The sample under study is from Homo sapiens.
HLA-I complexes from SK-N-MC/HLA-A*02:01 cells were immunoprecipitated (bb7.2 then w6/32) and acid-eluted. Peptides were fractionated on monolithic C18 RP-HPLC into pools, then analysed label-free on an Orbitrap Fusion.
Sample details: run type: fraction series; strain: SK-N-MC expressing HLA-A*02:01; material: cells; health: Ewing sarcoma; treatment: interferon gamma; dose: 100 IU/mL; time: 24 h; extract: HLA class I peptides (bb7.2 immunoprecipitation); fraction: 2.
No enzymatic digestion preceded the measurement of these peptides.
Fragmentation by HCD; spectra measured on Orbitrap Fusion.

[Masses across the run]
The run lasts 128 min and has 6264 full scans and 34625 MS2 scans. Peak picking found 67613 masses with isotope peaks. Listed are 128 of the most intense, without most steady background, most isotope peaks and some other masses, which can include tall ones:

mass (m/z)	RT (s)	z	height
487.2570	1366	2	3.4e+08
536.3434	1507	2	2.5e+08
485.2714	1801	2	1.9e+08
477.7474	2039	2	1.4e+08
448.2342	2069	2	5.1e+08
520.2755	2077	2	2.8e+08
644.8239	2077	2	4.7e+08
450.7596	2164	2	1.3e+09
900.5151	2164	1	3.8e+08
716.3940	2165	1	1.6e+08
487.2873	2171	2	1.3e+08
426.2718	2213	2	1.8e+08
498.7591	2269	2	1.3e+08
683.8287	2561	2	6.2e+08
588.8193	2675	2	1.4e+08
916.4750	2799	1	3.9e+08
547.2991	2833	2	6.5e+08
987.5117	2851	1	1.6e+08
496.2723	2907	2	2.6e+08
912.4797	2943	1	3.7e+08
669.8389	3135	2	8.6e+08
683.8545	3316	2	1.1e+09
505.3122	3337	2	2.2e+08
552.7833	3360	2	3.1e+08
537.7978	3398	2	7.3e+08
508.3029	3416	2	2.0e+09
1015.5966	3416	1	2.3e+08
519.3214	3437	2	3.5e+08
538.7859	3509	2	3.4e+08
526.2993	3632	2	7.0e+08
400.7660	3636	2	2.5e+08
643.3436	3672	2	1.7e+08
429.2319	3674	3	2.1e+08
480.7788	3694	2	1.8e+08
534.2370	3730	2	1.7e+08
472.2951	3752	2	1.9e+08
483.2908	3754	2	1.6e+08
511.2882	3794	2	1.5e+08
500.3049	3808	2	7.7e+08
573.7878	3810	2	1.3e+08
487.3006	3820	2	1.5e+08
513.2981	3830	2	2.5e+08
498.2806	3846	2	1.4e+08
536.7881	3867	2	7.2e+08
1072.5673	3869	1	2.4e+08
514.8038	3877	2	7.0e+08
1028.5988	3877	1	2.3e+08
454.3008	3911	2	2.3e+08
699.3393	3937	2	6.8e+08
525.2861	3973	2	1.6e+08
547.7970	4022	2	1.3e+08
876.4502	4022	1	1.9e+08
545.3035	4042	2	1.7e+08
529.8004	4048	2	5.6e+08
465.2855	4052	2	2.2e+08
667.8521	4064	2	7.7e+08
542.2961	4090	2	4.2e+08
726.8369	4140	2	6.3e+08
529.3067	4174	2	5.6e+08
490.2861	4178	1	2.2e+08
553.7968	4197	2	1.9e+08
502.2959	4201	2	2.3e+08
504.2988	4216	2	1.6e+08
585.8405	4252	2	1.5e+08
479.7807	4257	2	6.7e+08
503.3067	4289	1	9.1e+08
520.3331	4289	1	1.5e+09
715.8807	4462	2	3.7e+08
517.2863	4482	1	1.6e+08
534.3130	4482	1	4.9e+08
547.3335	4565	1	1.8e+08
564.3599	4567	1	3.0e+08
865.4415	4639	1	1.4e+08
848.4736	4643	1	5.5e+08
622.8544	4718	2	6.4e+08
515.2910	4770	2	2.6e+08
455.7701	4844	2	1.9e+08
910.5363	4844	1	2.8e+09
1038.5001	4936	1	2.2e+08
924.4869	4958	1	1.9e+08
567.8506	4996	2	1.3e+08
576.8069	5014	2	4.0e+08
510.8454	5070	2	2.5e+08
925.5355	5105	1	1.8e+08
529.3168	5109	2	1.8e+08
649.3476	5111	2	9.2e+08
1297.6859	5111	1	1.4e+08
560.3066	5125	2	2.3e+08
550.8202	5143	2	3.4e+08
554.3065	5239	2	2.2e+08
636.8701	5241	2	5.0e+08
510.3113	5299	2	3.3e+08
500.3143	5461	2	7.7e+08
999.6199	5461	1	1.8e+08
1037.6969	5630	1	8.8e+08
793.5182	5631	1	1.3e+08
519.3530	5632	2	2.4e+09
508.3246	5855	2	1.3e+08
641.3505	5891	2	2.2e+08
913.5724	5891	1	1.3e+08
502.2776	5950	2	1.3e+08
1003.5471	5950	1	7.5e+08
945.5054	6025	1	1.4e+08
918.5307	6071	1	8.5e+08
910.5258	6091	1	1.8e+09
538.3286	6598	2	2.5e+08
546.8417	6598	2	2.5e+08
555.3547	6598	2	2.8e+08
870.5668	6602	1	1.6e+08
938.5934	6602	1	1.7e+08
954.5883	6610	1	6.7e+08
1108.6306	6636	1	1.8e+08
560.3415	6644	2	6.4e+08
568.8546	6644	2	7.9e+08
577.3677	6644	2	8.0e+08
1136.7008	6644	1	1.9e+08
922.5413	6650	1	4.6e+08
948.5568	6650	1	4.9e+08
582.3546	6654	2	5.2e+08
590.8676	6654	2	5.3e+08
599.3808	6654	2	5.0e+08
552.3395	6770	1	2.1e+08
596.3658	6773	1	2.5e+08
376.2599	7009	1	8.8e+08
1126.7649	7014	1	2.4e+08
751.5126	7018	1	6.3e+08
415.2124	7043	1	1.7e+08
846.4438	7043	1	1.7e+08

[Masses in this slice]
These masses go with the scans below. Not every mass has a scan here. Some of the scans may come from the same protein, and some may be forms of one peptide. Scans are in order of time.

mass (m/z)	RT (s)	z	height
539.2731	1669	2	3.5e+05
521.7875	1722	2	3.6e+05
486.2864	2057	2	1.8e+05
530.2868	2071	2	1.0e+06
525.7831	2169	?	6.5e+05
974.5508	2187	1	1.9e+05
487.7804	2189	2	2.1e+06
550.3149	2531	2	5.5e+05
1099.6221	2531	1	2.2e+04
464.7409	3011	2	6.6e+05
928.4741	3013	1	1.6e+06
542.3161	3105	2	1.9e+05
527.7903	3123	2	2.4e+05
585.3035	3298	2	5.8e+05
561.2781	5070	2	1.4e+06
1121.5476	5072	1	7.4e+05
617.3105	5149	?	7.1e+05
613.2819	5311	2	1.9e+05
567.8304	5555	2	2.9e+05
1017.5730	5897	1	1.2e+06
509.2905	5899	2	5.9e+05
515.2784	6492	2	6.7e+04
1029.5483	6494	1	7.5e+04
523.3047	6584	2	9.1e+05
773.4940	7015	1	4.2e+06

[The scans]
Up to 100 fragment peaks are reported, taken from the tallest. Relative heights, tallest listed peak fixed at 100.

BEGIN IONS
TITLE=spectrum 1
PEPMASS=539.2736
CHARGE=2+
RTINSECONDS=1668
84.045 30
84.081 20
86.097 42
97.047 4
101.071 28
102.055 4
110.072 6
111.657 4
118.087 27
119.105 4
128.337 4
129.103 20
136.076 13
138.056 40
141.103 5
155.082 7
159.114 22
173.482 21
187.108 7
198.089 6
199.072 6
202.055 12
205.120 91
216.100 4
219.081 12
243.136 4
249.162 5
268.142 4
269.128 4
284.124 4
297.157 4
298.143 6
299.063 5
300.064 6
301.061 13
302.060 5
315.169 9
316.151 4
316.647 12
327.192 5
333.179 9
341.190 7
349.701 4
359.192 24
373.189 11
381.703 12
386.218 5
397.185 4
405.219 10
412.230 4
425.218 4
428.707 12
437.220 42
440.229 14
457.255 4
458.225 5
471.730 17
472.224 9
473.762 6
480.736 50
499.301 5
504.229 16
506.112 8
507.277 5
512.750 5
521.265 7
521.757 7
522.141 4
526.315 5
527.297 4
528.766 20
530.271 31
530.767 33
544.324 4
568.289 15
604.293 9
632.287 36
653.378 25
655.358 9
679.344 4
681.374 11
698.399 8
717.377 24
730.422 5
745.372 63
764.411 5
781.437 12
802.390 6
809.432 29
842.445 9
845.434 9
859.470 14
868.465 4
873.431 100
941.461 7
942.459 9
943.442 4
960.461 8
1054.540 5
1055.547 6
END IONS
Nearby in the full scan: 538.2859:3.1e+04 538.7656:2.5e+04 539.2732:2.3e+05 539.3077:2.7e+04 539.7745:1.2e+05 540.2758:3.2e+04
What each peak is:
118.09  y1 +V
205.12  y2 +S
333.18  y3 +Q
730.42  y6 +RQL
859.47  y7 +E
219.08  b2 +AM(+15.99)
504.23  b4 +ER
632.29  b5 +Q
316.65  b5²⁺
745.37  b6 +L
373.19  b6²⁺
873.43  b7 +Q
437.22  b7²⁺
960.46  b8 +S
480.74  b8²⁺
187.11  y2-H2O
315.17  y3-H2O
316.15  y3-NH3
842.45  y7-NH3
155.08  b2-CH4SO
284.12  b3-CH4SO
440.23  b4-CH4SO
568.29  b5-CH4SO
681.37  b6-CH4SO
809.43  b7-CH4SO
428.71  b7-NH3²⁺
942.46  b8-H2O
943.44  b8-NH3
471.73  b8-H2O²⁺
472.22  b8-NH3²⁺
604.29  a5
717.38  a6
845.43  a7
507.28  precursor-CH4SO²⁺
530.27  precursor-H2O²⁺
530.77  precursor-NH3²⁺
198.09  internal QS-H2O
216.10  internal QS
526.32  internal RQLQ
527.30  internal ERQL
84.05  imm E-H2O
86.10  imm L/I
101.07  imm Q
102.06  imm E
Possible peptides:
#1 AM(+15.99)ERQLQSV	99%
From: Probable E3 ubiquitin-protein ligase HECTD4 (HECTD4, Q9Y4D8)

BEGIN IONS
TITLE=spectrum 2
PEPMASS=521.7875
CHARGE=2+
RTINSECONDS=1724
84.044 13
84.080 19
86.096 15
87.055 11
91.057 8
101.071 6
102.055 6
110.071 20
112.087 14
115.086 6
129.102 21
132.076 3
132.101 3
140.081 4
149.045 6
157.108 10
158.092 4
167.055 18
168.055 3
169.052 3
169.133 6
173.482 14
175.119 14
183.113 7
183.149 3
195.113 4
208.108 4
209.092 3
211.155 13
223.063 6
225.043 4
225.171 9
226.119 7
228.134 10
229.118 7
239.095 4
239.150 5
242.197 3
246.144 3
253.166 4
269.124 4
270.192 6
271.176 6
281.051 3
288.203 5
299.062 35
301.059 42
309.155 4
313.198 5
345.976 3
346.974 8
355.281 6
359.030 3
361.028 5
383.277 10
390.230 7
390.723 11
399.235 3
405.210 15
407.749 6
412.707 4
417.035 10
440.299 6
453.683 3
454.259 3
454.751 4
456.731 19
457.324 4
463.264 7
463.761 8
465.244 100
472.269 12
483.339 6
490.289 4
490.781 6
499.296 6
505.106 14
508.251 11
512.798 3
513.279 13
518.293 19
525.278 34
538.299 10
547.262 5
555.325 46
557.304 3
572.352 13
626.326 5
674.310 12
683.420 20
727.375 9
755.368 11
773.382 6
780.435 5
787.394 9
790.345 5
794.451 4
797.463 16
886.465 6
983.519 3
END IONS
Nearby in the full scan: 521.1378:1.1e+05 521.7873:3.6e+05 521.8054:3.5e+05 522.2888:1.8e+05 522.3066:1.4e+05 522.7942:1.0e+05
What each peak is:
132.10  y1 +I
288.20  y2 +R
518.29  y4 +TE
787.39  y7 +GPD
886.47  y8 +V
313.20  b3 +RVG
525.28  b5 +PD
626.33  b6 +T
755.37  b7 +E
270.19  y2-H2O
271.18  y2-NH3
399.24  y3-H2O
239.15  b2-NH3
508.25  b5-NH3
727.38  a7
84.04  imm E-H2O
86.10  imm L/I
102.06  imm E
112.09  imm R-NH3
Possible peptides:
#1 RVGPDTERI	99%
From: Ubiquitin-like modifier-activating enzyme 1 (UBA1, P22314)

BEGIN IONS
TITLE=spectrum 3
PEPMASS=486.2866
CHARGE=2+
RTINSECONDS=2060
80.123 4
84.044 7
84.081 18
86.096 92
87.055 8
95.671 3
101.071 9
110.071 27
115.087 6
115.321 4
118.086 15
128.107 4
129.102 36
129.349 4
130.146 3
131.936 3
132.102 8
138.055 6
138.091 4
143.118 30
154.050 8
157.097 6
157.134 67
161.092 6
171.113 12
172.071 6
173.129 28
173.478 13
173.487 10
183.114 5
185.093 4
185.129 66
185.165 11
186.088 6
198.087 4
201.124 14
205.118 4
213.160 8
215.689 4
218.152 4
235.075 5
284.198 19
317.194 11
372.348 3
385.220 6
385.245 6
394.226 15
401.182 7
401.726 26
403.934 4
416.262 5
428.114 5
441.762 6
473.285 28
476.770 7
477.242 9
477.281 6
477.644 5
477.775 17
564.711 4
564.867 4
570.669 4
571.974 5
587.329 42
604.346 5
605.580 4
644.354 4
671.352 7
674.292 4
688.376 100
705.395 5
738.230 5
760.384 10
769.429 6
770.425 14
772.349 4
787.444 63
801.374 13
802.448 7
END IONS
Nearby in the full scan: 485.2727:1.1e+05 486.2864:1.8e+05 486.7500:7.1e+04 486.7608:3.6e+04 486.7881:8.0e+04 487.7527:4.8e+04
What each peak is:
161.09  y2 +AA
317.19  y3 +R
416.26  y4 +V
473.29  y5 +G
587.33  y6 +N
688.38  y7 +T
787.44  y8 +V
394.23  y8²⁺
185.13  b2 +AL
284.20  b3 +V
385.25  b4 +T
441.76  b9²⁺
671.35  y7-NH3
769.43  y8-H2O
770.43  y8-NH3
385.22  y8-H2O²⁺
157.13  a2
477.28  precursor-H2O²⁺
477.78  precursor-NH3²⁺
129.10  internal GV-CO
157.10  internal GV
172.07  internal NG
173.13  internal VT-CO
183.11  internal VT-H2O
185.17  internal LV-CO
201.12  internal VT
213.16  internal LV
86.10  imm L/I
87.06  imm N
Possible peptides:
#1 ALVTNGVRAA	99%
From: 5'-AMP-activated protein kinase subunit gamma-1 (PRKAG1, P54619)

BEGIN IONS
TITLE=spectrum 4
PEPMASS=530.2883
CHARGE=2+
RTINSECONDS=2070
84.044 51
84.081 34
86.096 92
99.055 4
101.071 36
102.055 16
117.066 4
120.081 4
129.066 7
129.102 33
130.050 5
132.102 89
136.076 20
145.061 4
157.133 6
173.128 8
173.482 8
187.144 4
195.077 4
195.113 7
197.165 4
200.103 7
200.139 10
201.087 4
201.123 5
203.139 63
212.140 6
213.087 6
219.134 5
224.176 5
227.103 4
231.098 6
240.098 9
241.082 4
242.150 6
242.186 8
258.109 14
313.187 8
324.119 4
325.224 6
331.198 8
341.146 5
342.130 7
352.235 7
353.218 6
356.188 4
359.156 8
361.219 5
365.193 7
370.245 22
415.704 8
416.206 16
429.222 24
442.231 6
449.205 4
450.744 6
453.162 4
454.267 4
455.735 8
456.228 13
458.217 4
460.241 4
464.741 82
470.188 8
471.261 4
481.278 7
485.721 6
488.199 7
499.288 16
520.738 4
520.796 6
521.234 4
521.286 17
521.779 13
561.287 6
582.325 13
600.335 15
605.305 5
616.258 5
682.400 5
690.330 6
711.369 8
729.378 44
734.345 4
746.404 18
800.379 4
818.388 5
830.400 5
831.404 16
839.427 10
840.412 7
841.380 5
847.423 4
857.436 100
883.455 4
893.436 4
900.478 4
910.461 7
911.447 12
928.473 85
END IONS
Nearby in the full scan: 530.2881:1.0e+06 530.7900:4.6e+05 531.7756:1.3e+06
What each peak is:
132.10  y1 +L
203.14  y2 +A
331.20  y3 +Q
460.24  y4 +E
561.29  y5 +T
690.33  y6 +E
818.39  y7 +Q
242.19  b2 +KL
370.25  b3 +Q
499.29  b4 +E
600.34  b5 +T
729.38  b6 +E
365.19  b6²⁺
857.44  b7 +Q
429.22  b7²⁺
928.47  b8 +A
464.74  b8²⁺
313.19  y3-H2O
442.23  y4-H2O
800.38  y7-H2O
224.18  b2-H2O
352.24  b3-H2O
353.22  b3-NH3
481.28  b4-H2O
582.33  b5-H2O
711.37  b6-H2O
356.19  b6-H2O²⁺
839.43  b7-H2O
840.41  b7-NH3
910.46  b8-H2O
911.45  b8-NH3
455.74  b8-H2O²⁺
456.23  b8-NH3²⁺
900.48  a8
521.29  precursor-H2O²⁺
521.78  precursor-NH3²⁺
200.10  internal QA
213.09  internal ET-H2O
231.10  internal ET
240.10  internal QE-H2O
242.15  internal LQ
258.11  internal QE
341.15  internal QET-H2O
359.16  internal QET
488.20  internal QETE
84.04  imm E-H2O
84.08  imm K-NH3
86.10  imm L/I
101.07  imm Q
102.06  imm E
Possible peptides:
#1 KLQETEQAL	99%
From: Coiled-coil domain-containing protein 57 (CCDC57, Q2TAC2)

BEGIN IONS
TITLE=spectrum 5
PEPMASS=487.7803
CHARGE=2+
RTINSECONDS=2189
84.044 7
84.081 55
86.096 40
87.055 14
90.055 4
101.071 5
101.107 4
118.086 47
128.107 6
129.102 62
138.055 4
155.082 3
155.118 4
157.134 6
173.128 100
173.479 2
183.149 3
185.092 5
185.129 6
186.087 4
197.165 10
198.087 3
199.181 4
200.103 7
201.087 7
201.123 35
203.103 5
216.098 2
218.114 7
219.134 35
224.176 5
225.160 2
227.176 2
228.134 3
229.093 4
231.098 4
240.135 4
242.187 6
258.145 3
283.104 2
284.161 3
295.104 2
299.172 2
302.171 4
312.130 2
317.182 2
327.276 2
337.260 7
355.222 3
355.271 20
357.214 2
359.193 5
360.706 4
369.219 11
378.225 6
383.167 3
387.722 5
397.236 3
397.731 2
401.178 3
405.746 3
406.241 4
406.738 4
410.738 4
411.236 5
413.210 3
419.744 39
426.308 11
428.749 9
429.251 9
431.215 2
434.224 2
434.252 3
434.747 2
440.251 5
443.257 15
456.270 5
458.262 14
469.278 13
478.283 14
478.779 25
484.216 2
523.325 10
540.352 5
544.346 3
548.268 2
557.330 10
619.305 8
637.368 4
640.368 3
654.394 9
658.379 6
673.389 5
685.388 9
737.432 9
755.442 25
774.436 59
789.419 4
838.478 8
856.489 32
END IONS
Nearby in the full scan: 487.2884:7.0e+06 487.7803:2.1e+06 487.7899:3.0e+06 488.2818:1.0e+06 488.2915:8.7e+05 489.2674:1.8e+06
What each peak is:
90.06  y1 +A
218.11  y2 +Q
317.18  y3 +V
544.35  y5 +KV
673.39  y6 +E
774.44  y7 +T
387.72  y7²⁺
201.12  b2 +SI
302.17  b3 +T
431.22  b4 +E
658.38  b6 +KV
443.26  b8²⁺ +VQ
200.10  y2-H2O
201.09  y2-NH3
299.17  y3-H2O
284.16  b3-H2O
640.37  b6-H2O
434.25  b8-H2O²⁺
434.75  b8-NH3²⁺
173.13  a2
478.78  precursor-H2O²⁺
357.21  internal EKV
359.19  internal TEK
458.26  internal TEKV
84.04  imm E-H2O
84.08  imm K-NH3
86.10  imm L/I
101.07  imm Q
101.11  imm K
Possible peptides:
#1 SITEKVVQA	99%
From: Probable E3 ubiquitin-protein ligase HECTD4 (HECTD4, Q9Y4D8)
Likely also present: KLIANNTTV, charge 2, m/z 487.29; its peaks: y1 118.09, y2 219.13, b2 242.19, b3 355.27, b4 426.31, y4 434.22, b5 540.35, y5 548.27, y6 619.31, b6 654.39, b7 755.44, b8 856.49

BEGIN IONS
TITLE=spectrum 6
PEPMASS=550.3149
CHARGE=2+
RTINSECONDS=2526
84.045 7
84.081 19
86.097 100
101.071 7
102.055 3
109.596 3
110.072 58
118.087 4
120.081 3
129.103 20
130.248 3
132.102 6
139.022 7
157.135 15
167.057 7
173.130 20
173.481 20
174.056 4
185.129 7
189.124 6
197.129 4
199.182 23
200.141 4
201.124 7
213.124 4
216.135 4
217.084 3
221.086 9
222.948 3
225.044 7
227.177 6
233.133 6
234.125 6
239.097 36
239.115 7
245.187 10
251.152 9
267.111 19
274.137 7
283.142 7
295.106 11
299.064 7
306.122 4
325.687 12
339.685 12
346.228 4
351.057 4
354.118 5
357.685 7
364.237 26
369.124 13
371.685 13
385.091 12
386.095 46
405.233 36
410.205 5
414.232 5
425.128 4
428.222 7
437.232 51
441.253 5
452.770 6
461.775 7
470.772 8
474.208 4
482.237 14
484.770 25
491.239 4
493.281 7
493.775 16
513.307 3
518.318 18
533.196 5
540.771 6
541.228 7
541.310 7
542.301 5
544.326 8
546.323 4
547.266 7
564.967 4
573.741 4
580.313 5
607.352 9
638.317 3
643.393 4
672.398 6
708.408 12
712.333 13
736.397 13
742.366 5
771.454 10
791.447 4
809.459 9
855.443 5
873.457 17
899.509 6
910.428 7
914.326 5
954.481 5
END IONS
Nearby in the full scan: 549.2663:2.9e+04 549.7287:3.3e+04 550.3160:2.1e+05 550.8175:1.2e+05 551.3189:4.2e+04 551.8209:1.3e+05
What each peak is:
132.10  y1 +L
245.19  y2 +L
607.35  y5 +SKM(+15.99)
736.40  y6 +E
873.46  y7 +H
437.23  y7²⁺
493.78  y8²⁺ +L
227.18  b2 +IL
364.24  b3 +H
493.28  b4 +E
580.31  b5 +S
708.41  b6 +K
855.44  b7 +M(+15.99)
428.22  b7²⁺
484.77  b8²⁺ +L
672.40  y6-CH4SO
809.46  y7-CH4SO
405.23  y7-CH4SO²⁺
461.78  y8-CH4SO²⁺
346.23  b3-H2O
791.45  b7-CH4SO
199.18  a2
518.32  precursor-CH4SO²⁺
541.31  precursor-H2O²⁺
482.24  internal HESK
84.05  imm E-H2O
84.08  imm K-NH3
86.10  imm L/I
102.06  imm E
110.07  imm H
Possible peptides:
#1 ILHESKM(+15.99)LL	99%
From: Conserved oligomeric Golgi complex subunit 1 (COG1, Q8WTW3)

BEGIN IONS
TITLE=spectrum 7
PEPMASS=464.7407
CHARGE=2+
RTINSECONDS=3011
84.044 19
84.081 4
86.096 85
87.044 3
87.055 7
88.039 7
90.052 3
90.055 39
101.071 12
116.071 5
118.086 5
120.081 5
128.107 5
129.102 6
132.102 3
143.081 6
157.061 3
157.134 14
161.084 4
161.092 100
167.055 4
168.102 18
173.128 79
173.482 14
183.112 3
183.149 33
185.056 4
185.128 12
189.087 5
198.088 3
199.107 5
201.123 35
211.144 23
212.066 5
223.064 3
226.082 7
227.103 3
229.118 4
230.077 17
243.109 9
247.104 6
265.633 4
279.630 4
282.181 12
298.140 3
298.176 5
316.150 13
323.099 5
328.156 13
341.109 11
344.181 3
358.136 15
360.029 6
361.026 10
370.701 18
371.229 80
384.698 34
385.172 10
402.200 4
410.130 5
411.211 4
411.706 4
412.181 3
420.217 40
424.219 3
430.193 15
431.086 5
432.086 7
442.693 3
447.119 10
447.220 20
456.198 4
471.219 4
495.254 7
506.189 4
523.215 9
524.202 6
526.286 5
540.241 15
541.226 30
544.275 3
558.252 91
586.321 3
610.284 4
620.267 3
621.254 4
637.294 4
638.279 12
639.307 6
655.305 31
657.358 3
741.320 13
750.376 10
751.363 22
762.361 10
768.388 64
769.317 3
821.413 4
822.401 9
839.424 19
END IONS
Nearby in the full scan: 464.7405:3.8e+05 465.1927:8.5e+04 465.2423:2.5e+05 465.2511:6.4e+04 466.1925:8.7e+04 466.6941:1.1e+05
What each peak is:
90.06  y1 +A
161.09  y2 +A
371.23  y4 +PL
201.12  b2 +SL
316.15  b3 +D
430.19  b4 +N
558.25  b5 +Q
655.31  b6 +P
768.39  b7 +L
839.42  b8 +A
143.08  y2-H2O
183.11  b2-H2O
298.14  b3-H2O
412.18  b4-H2O
540.24  b5-H2O
541.23  b5-NH3
637.29  b6-H2O
638.28  b6-NH3
750.38  b7-H2O
751.36  b7-NH3
821.41  b8-H2O
822.40  b8-NH3
173.13  a2
402.20  a4
157.13  internal LA-CO
183.15  internal PL-CO
185.13  internal LA
211.14  internal PL
229.12  internal LD
230.08  internal DN
243.11  internal NQ
282.18  internal PLA
358.14  internal DNQ
471.22  internal LDNQ
84.04  imm Q-NH3
86.10  imm L/I
87.06  imm N
88.04  imm D
101.07  imm Q
Possible peptides:
#1 SLDNQPLAA	99%
From: Probable E3 ubiquitin-protein ligase HECTD4 (HECTD4, Q9Y4D8)

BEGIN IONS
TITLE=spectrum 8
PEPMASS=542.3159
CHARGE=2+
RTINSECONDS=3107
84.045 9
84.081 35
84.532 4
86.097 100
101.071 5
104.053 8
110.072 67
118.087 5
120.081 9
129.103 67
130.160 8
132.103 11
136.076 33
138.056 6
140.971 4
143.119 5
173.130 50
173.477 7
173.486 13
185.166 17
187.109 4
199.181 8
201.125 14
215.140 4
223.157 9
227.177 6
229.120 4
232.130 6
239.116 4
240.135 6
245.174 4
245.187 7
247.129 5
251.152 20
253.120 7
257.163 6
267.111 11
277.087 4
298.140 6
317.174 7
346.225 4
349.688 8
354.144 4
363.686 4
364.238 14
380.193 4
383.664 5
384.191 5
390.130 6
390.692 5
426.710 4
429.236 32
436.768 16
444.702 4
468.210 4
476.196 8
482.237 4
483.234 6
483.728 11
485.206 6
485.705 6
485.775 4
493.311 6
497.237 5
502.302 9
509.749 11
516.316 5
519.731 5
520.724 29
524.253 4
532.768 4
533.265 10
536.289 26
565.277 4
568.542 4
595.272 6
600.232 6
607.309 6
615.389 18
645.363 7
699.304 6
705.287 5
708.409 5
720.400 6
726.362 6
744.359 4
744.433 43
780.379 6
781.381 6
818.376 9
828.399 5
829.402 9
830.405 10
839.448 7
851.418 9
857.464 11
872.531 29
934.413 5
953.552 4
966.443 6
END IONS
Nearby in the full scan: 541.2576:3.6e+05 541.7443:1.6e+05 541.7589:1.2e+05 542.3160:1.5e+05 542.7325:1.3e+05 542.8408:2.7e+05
Against scan 6, this peptide measures about 16.00 Da lighter. Shared peaks include scan 6's b2, b3, b6, y1 and y2. Moved by the same mass, divided by the ion's charge: scan 6's b7 to 839.45, y6 to 720.40, y7 to 857.46, y7²⁺ to 429.24, y8²⁺ to 485.78.
What each peak is:
132.10  y1 +L
245.19  y2 +L
720.40  y6
857.46  y7 +H
429.24  y7²⁺
485.78  y8²⁺ +L
227.18  b2 +IL
364.24  b3 +H
708.41  b6 +ESK
839.45  b7 +M
346.23  b3-H2O
199.18  a2
354.14  internal HES
380.19  internal LHE
482.24  internal HESK
84.05  imm E-H2O
84.08  imm K-NH3
86.10  imm L/I
104.05  imm M
110.07  imm H
Possible peptides:
#1 ILHESKMLL	95%
From: Conserved oligomeric Golgi complex subunit 1 (COG1, Q8WTW3)

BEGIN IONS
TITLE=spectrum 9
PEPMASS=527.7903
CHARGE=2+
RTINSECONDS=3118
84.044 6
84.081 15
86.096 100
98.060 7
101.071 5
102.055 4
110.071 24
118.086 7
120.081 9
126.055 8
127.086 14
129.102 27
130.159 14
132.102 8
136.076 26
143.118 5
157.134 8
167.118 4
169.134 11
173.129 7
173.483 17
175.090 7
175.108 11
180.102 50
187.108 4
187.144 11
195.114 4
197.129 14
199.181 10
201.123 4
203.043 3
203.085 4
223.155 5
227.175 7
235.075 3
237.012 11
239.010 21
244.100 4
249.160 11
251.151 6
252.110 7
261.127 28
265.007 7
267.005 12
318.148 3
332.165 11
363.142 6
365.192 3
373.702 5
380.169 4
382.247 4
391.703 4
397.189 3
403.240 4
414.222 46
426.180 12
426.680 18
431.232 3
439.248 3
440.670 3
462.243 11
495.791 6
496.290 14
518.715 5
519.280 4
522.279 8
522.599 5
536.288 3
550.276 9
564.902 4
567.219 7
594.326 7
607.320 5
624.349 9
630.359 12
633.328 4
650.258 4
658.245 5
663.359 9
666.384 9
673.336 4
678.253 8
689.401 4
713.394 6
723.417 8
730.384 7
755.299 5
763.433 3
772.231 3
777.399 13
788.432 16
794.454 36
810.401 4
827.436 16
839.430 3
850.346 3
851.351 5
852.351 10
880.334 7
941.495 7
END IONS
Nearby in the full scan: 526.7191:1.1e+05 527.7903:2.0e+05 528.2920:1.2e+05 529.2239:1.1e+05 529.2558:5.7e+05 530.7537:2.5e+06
What each peak is:
132.10  y1 +L
382.25  y3 +HL
496.29  y4 +N
624.35  y5 +Q
723.42  y6 +V
794.45  y7 +A
941.50  y8 +M(+15.99)
261.13  b2 +LM(+15.99)
332.17  b3 +A
431.23  b4 +V
673.34  b6 +QN
810.40  b7 +H
462.24  b8²⁺ +L
227.18  y2-H2O
607.32  y5-NH3
197.13  b2-CH4SO
397.19  b7-NH3²⁺
403.24  a4
495.79  precursor-CH4SO²⁺
519.28  precursor-NH3²⁺
318.15  internal M(+15.99)AV
365.19  internal NHL
380.17  internal QNH
84.04  imm Q-NH3
86.10  imm L/I
101.07  imm Q
110.07  imm H
Possible peptides:
#1 LM(+15.99)AVQNHLL	99%
From: Probable E3 ubiquitin-protein ligase HECTD4 (HECTD4, Q9Y4D8)

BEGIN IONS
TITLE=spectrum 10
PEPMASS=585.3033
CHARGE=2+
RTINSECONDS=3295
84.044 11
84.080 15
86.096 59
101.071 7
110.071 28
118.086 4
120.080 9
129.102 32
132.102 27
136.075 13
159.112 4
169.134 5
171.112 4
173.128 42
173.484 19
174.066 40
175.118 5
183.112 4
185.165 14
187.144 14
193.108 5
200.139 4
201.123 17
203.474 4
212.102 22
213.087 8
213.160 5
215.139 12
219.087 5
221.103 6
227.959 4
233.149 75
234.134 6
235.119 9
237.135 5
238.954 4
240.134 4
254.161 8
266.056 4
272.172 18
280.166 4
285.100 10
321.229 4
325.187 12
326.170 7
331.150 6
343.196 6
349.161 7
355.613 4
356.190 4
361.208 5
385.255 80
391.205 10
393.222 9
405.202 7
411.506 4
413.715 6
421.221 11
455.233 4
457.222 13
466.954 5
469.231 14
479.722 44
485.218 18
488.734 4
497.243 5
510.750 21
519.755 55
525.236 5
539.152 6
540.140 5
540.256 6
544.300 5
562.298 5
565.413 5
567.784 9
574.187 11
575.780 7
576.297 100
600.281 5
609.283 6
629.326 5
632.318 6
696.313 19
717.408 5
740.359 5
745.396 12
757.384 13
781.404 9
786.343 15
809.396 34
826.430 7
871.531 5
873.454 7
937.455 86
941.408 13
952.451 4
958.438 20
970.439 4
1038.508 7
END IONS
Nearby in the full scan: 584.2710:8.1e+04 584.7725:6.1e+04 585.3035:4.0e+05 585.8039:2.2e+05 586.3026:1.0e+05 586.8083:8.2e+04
What each peak is:
132.10  y1 +L
233.15  y2 +T
361.21  y3 +Q
201.12  b2 +SL
485.22  b4 +M(+15.99)H
696.31  b6 +PN
809.40  b7 +L
405.20  b7²⁺
937.46  b8 +Q
469.23  b8²⁺
1038.51  b9 +T
519.76  b9²⁺
215.14  y2-H2O
343.20  y3-H2O
952.45  y8-NH3
183.11  b2-H2O
421.22  b4-CH4SO
632.32  b6-CH4SO
745.40  b7-CH4SO
873.45  b8-CH4SO
510.75  b9-H2O²⁺
173.13  a2
457.22  a4
781.40  a7
576.30  precursor-H2O²⁺
212.10  internal PN
235.12  internal HP
285.10  internal M(+15.99)H
325.19  internal PNL
349.16  internal HPN
356.19  internal NLQ
84.04  imm Q-NH3
86.10  imm L/I
101.07  imm Q
110.07  imm H
Possible peptides:
#1 SLM(+15.99)HPNLQTL	99%
From: Probable E3 ubiquitin-protein ligase HECTD4 (HECTD4, Q9Y4D8)

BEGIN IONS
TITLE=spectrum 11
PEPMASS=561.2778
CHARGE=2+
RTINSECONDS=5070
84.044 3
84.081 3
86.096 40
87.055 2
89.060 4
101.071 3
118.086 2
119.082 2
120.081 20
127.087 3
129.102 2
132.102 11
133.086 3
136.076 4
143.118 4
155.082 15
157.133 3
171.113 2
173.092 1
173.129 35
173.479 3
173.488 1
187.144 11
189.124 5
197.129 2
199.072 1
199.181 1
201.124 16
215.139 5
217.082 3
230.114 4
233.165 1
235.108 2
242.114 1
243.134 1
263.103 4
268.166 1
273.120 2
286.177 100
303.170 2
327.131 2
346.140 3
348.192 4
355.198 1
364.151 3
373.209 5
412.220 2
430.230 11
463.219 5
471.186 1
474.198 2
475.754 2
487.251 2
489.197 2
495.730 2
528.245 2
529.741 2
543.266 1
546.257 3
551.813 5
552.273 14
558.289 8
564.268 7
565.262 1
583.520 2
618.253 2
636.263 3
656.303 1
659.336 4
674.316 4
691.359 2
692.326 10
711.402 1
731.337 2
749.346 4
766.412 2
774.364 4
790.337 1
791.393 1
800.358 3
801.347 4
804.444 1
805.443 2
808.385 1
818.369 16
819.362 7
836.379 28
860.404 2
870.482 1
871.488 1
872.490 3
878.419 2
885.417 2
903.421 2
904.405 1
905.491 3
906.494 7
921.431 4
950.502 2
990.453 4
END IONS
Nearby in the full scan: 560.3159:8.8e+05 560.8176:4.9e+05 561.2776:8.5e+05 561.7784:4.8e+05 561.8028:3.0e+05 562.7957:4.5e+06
What each peak is:
132.10  y1 +L
189.12  y2 +G
286.18  y3 +P
373.21  y4 +S
430.23  y5 +G
558.29  y6 +Q
659.34  y7 +T
774.36  y8 +D
921.43  y9 +F
201.12  b2 +SL
348.19  b3 +F
463.22  b4 +D
564.27  b5 +T
692.33  b6 +Q
749.35  b7 +G
836.38  b8 +S
990.45  b10 +PG
171.11  y2-H2O
268.17  y3-H2O
355.20  y4-H2O
412.22  y5-H2O
903.42  y9-H2O
904.41  y9-NH3
546.26  b5-H2O
674.32  b6-H2O
731.34  b7-H2O
818.37  b8-H2O
173.13  a2
808.39  a8
552.27  precursor-H2O²⁺
127.09  internal PG-CO
155.08  internal PG
199.07  internal DT-H2O
217.08  internal DT
230.11  internal TQ
235.11  internal FD-CO
242.11  internal GSP
263.10  internal FD
273.12  internal QGS
346.14  internal FDT-H2O
364.15  internal FDT
84.04  imm Q-NH3
86.10  imm L/I
101.07  imm Q
120.08  imm F
Possible peptides:
#1 SLFDTQGSPGL	99%
From: Probable E3 ubiquitin-protein ligase HECTD4 (HECTD4, Q9Y4D8)

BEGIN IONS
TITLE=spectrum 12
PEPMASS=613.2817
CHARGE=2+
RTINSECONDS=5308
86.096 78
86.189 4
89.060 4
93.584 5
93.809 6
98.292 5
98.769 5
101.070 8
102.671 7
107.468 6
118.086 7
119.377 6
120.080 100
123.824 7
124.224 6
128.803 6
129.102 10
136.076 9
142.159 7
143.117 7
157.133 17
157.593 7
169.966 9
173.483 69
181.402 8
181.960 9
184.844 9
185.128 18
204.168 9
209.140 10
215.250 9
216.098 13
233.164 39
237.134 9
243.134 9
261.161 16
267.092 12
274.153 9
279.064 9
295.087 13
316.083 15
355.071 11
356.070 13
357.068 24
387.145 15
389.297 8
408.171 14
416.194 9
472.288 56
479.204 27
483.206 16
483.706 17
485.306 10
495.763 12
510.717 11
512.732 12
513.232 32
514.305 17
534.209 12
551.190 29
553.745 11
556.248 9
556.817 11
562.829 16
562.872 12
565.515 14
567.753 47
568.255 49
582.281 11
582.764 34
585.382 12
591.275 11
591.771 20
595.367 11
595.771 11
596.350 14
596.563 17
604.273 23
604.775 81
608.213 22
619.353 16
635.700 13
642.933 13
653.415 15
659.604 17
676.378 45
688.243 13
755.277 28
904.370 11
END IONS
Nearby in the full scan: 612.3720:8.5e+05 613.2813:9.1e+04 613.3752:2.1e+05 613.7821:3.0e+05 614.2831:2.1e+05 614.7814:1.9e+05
What each peak is: none
Possible peptides: not identified

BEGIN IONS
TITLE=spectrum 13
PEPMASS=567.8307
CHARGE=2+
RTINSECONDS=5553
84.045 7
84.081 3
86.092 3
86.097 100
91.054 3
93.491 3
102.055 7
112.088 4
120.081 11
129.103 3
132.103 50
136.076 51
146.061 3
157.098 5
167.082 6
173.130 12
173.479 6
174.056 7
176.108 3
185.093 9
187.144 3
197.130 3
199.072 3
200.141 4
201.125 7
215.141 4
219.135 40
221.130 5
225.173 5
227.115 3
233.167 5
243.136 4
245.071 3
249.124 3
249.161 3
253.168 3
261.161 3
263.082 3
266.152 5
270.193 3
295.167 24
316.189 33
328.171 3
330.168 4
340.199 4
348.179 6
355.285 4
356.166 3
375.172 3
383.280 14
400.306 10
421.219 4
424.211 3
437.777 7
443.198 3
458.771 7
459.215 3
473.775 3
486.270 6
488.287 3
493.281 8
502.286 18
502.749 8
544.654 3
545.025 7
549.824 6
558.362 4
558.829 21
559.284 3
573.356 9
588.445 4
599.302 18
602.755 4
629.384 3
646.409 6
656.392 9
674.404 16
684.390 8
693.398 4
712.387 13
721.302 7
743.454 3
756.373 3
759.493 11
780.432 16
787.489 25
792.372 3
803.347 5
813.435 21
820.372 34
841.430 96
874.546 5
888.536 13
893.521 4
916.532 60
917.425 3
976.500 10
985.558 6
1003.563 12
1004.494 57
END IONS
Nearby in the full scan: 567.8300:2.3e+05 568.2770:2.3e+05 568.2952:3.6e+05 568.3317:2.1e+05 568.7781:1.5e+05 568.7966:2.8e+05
What each peak is: none
Possible peptides: no peptide assigned

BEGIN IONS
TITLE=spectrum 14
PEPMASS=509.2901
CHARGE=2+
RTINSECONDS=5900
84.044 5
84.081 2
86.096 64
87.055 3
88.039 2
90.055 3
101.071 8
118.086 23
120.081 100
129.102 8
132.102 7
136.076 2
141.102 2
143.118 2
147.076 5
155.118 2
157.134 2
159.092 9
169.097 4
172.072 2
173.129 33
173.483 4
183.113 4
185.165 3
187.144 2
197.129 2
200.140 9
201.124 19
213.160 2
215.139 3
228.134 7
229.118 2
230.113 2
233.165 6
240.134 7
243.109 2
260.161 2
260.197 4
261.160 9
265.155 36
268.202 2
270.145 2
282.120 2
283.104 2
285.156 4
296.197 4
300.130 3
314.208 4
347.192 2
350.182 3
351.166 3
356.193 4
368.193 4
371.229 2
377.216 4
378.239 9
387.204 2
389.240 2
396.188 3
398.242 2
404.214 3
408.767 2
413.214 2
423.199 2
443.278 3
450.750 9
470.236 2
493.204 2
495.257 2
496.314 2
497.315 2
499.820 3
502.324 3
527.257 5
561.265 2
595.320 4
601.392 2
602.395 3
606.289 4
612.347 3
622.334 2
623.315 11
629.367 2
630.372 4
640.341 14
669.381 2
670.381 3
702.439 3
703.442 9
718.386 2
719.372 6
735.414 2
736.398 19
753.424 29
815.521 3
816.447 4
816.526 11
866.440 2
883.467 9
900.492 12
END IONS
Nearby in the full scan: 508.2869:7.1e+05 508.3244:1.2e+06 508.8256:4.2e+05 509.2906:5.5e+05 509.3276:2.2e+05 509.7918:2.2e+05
What each peak is:
118.09  y1 +V
265.16  y2 +F
378.24  y3 +L
228.13  b2 +NL
356.19  b3 +Q
470.24  b4 +N
527.26  b5 +G
640.34  b6 +I
753.42  b7 +L
900.49  b8 +F
622.33  b6-H2O
623.32  b6-NH3
735.41  b7-H2O
736.40  b7-NH3
883.47  b8-NH3
87.06  a1
200.14  a2
612.35  a6
172.07  internal NG
233.17  internal LF-CO
243.11  internal QN
261.16  internal LF
285.16  internal NGI
300.13  internal QNG
398.24  internal NGIL
413.21  internal LQNG
84.04  imm Q-NH3
86.10  imm L/I
101.07  imm Q
120.08  imm F
Possible peptides:
#1 NLQNGILFV	99%
From: Protocadherin alpha-5 (PCDHA5, Q9Y5H7) (or a close relative)
Likely also present: SLLTVIEKL, charge 2, m/z 508.32; its peaks: y1 132.10, b2 201.12, y2 260.20, b3 314.21, y3 389.24, y4 502.32, y5 601.39, y6 702.44, y7 815.52

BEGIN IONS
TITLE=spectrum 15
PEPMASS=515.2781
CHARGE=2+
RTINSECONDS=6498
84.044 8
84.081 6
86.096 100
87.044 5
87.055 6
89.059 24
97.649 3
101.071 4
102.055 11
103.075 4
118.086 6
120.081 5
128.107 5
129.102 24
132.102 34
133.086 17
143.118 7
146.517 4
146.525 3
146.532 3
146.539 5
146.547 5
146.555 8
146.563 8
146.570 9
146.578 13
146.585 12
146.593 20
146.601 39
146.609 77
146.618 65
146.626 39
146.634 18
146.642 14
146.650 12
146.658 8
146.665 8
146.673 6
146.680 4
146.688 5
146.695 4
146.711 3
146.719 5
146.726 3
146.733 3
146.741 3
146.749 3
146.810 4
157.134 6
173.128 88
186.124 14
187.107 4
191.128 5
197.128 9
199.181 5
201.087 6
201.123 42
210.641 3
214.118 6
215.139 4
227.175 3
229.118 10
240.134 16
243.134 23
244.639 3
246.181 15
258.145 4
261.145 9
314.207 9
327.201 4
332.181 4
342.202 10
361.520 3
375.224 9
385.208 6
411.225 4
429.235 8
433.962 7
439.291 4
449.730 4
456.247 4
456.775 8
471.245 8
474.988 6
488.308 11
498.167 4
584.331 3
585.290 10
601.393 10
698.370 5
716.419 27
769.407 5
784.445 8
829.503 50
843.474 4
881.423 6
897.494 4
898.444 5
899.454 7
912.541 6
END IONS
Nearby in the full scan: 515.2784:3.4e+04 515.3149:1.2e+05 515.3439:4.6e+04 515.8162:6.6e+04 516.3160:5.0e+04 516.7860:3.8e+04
What each peak is:
132.10  y1 +L
261.15  y2 +E
332.18  y3 +A
214.12  b2 +NV
327.20  b3 +L
456.25  b4 +E
585.29  b5 +E
698.37  b6 +I
769.41  b7 +A
898.44  b8 +E
243.13  y2-H2O
897.49  y8-H2O
881.42  b8-NH3
87.06  a1
186.12  a2
84.04  imm E-H2O
86.10  imm L/I
102.06  imm E
Possible peptides:
#1 NVLEEIAEL	99%
From: Centriolin (CNTRL, Q7Z7A1)

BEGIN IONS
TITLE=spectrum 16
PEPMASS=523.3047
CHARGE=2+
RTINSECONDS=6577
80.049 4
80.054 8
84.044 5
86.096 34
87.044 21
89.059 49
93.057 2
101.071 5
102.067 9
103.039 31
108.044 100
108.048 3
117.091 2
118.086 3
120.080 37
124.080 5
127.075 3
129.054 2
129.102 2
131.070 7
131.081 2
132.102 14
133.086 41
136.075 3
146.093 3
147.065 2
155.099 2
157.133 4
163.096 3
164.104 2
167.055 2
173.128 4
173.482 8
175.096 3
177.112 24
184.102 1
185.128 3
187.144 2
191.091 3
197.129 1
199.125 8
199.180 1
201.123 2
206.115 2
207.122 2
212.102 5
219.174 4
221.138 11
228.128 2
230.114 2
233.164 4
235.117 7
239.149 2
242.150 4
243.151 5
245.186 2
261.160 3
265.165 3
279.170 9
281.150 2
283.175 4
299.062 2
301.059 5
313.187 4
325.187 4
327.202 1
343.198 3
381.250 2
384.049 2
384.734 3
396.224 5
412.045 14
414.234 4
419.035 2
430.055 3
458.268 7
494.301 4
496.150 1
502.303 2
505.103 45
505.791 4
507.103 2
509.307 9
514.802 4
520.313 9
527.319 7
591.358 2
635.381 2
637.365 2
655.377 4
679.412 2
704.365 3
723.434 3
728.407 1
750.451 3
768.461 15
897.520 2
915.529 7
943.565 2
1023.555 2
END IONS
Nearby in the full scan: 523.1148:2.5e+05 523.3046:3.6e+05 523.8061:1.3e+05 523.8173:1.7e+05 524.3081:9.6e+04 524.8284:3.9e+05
What each peak is: none
Possible peptides: no reliable match

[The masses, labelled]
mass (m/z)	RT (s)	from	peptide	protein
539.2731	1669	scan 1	AM(+15.99)ERQLQSV	HECTD4
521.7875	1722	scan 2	RVGPDTERI	UBA1
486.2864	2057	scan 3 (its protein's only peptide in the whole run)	ALVTNGVRAA	PRKAG1 (rests on one peptide)
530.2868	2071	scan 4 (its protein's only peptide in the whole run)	KLQETEQAL	CCDC57 (rests on one peptide)
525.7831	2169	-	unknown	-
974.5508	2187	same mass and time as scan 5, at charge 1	SITEKVVQA	HECTD4
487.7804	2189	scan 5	SITEKVVQA	HECTD4
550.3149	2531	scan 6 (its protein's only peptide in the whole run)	ILHESKM(+15.99)LL	COG1 (rests on one peptide)
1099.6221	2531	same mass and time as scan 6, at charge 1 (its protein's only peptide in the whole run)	ILHESKM(+15.99)LL	COG1 (rests on one peptide)
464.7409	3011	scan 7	SLDNQPLAA	HECTD4
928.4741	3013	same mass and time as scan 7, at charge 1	SLDNQPLAA	HECTD4
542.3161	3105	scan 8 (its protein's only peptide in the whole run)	ILHESKMLL	COG1 (rests on one peptide)
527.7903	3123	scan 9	LM(+15.99)AVQNHLL	HECTD4
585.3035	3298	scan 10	SLM(+15.99)HPNLQTL	HECTD4
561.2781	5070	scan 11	SLFDTQGSPGL	HECTD4
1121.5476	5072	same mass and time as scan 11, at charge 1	SLFDTQGSPGL	HECTD4
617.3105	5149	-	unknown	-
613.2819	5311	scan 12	unknown	-
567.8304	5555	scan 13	unknown	-
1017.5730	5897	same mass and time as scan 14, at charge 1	NLQNGILFV	PCDHA5 (or a close relative)
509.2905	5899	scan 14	NLQNGILFV	PCDHA5 (or a close relative)
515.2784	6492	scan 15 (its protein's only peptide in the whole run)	NVLEEIAEL	CNTRL (rests on one peptide)
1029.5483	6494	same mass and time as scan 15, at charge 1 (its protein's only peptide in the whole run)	NVLEEIAEL	CNTRL (rests on one peptide)
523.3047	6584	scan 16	unknown	-
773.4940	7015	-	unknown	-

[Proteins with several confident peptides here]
- Scans 1, 5, 7, 9, 10 and 11: 6 peptides of Probable E3 ubiquitin-protein ligase HECTD4 (HECTD4, Q9Y4D8). These scans cover residues 450-458, 549-558, 953-961, 1814-1822, 3153-3161 and 3220-3230 of its 3996 residues.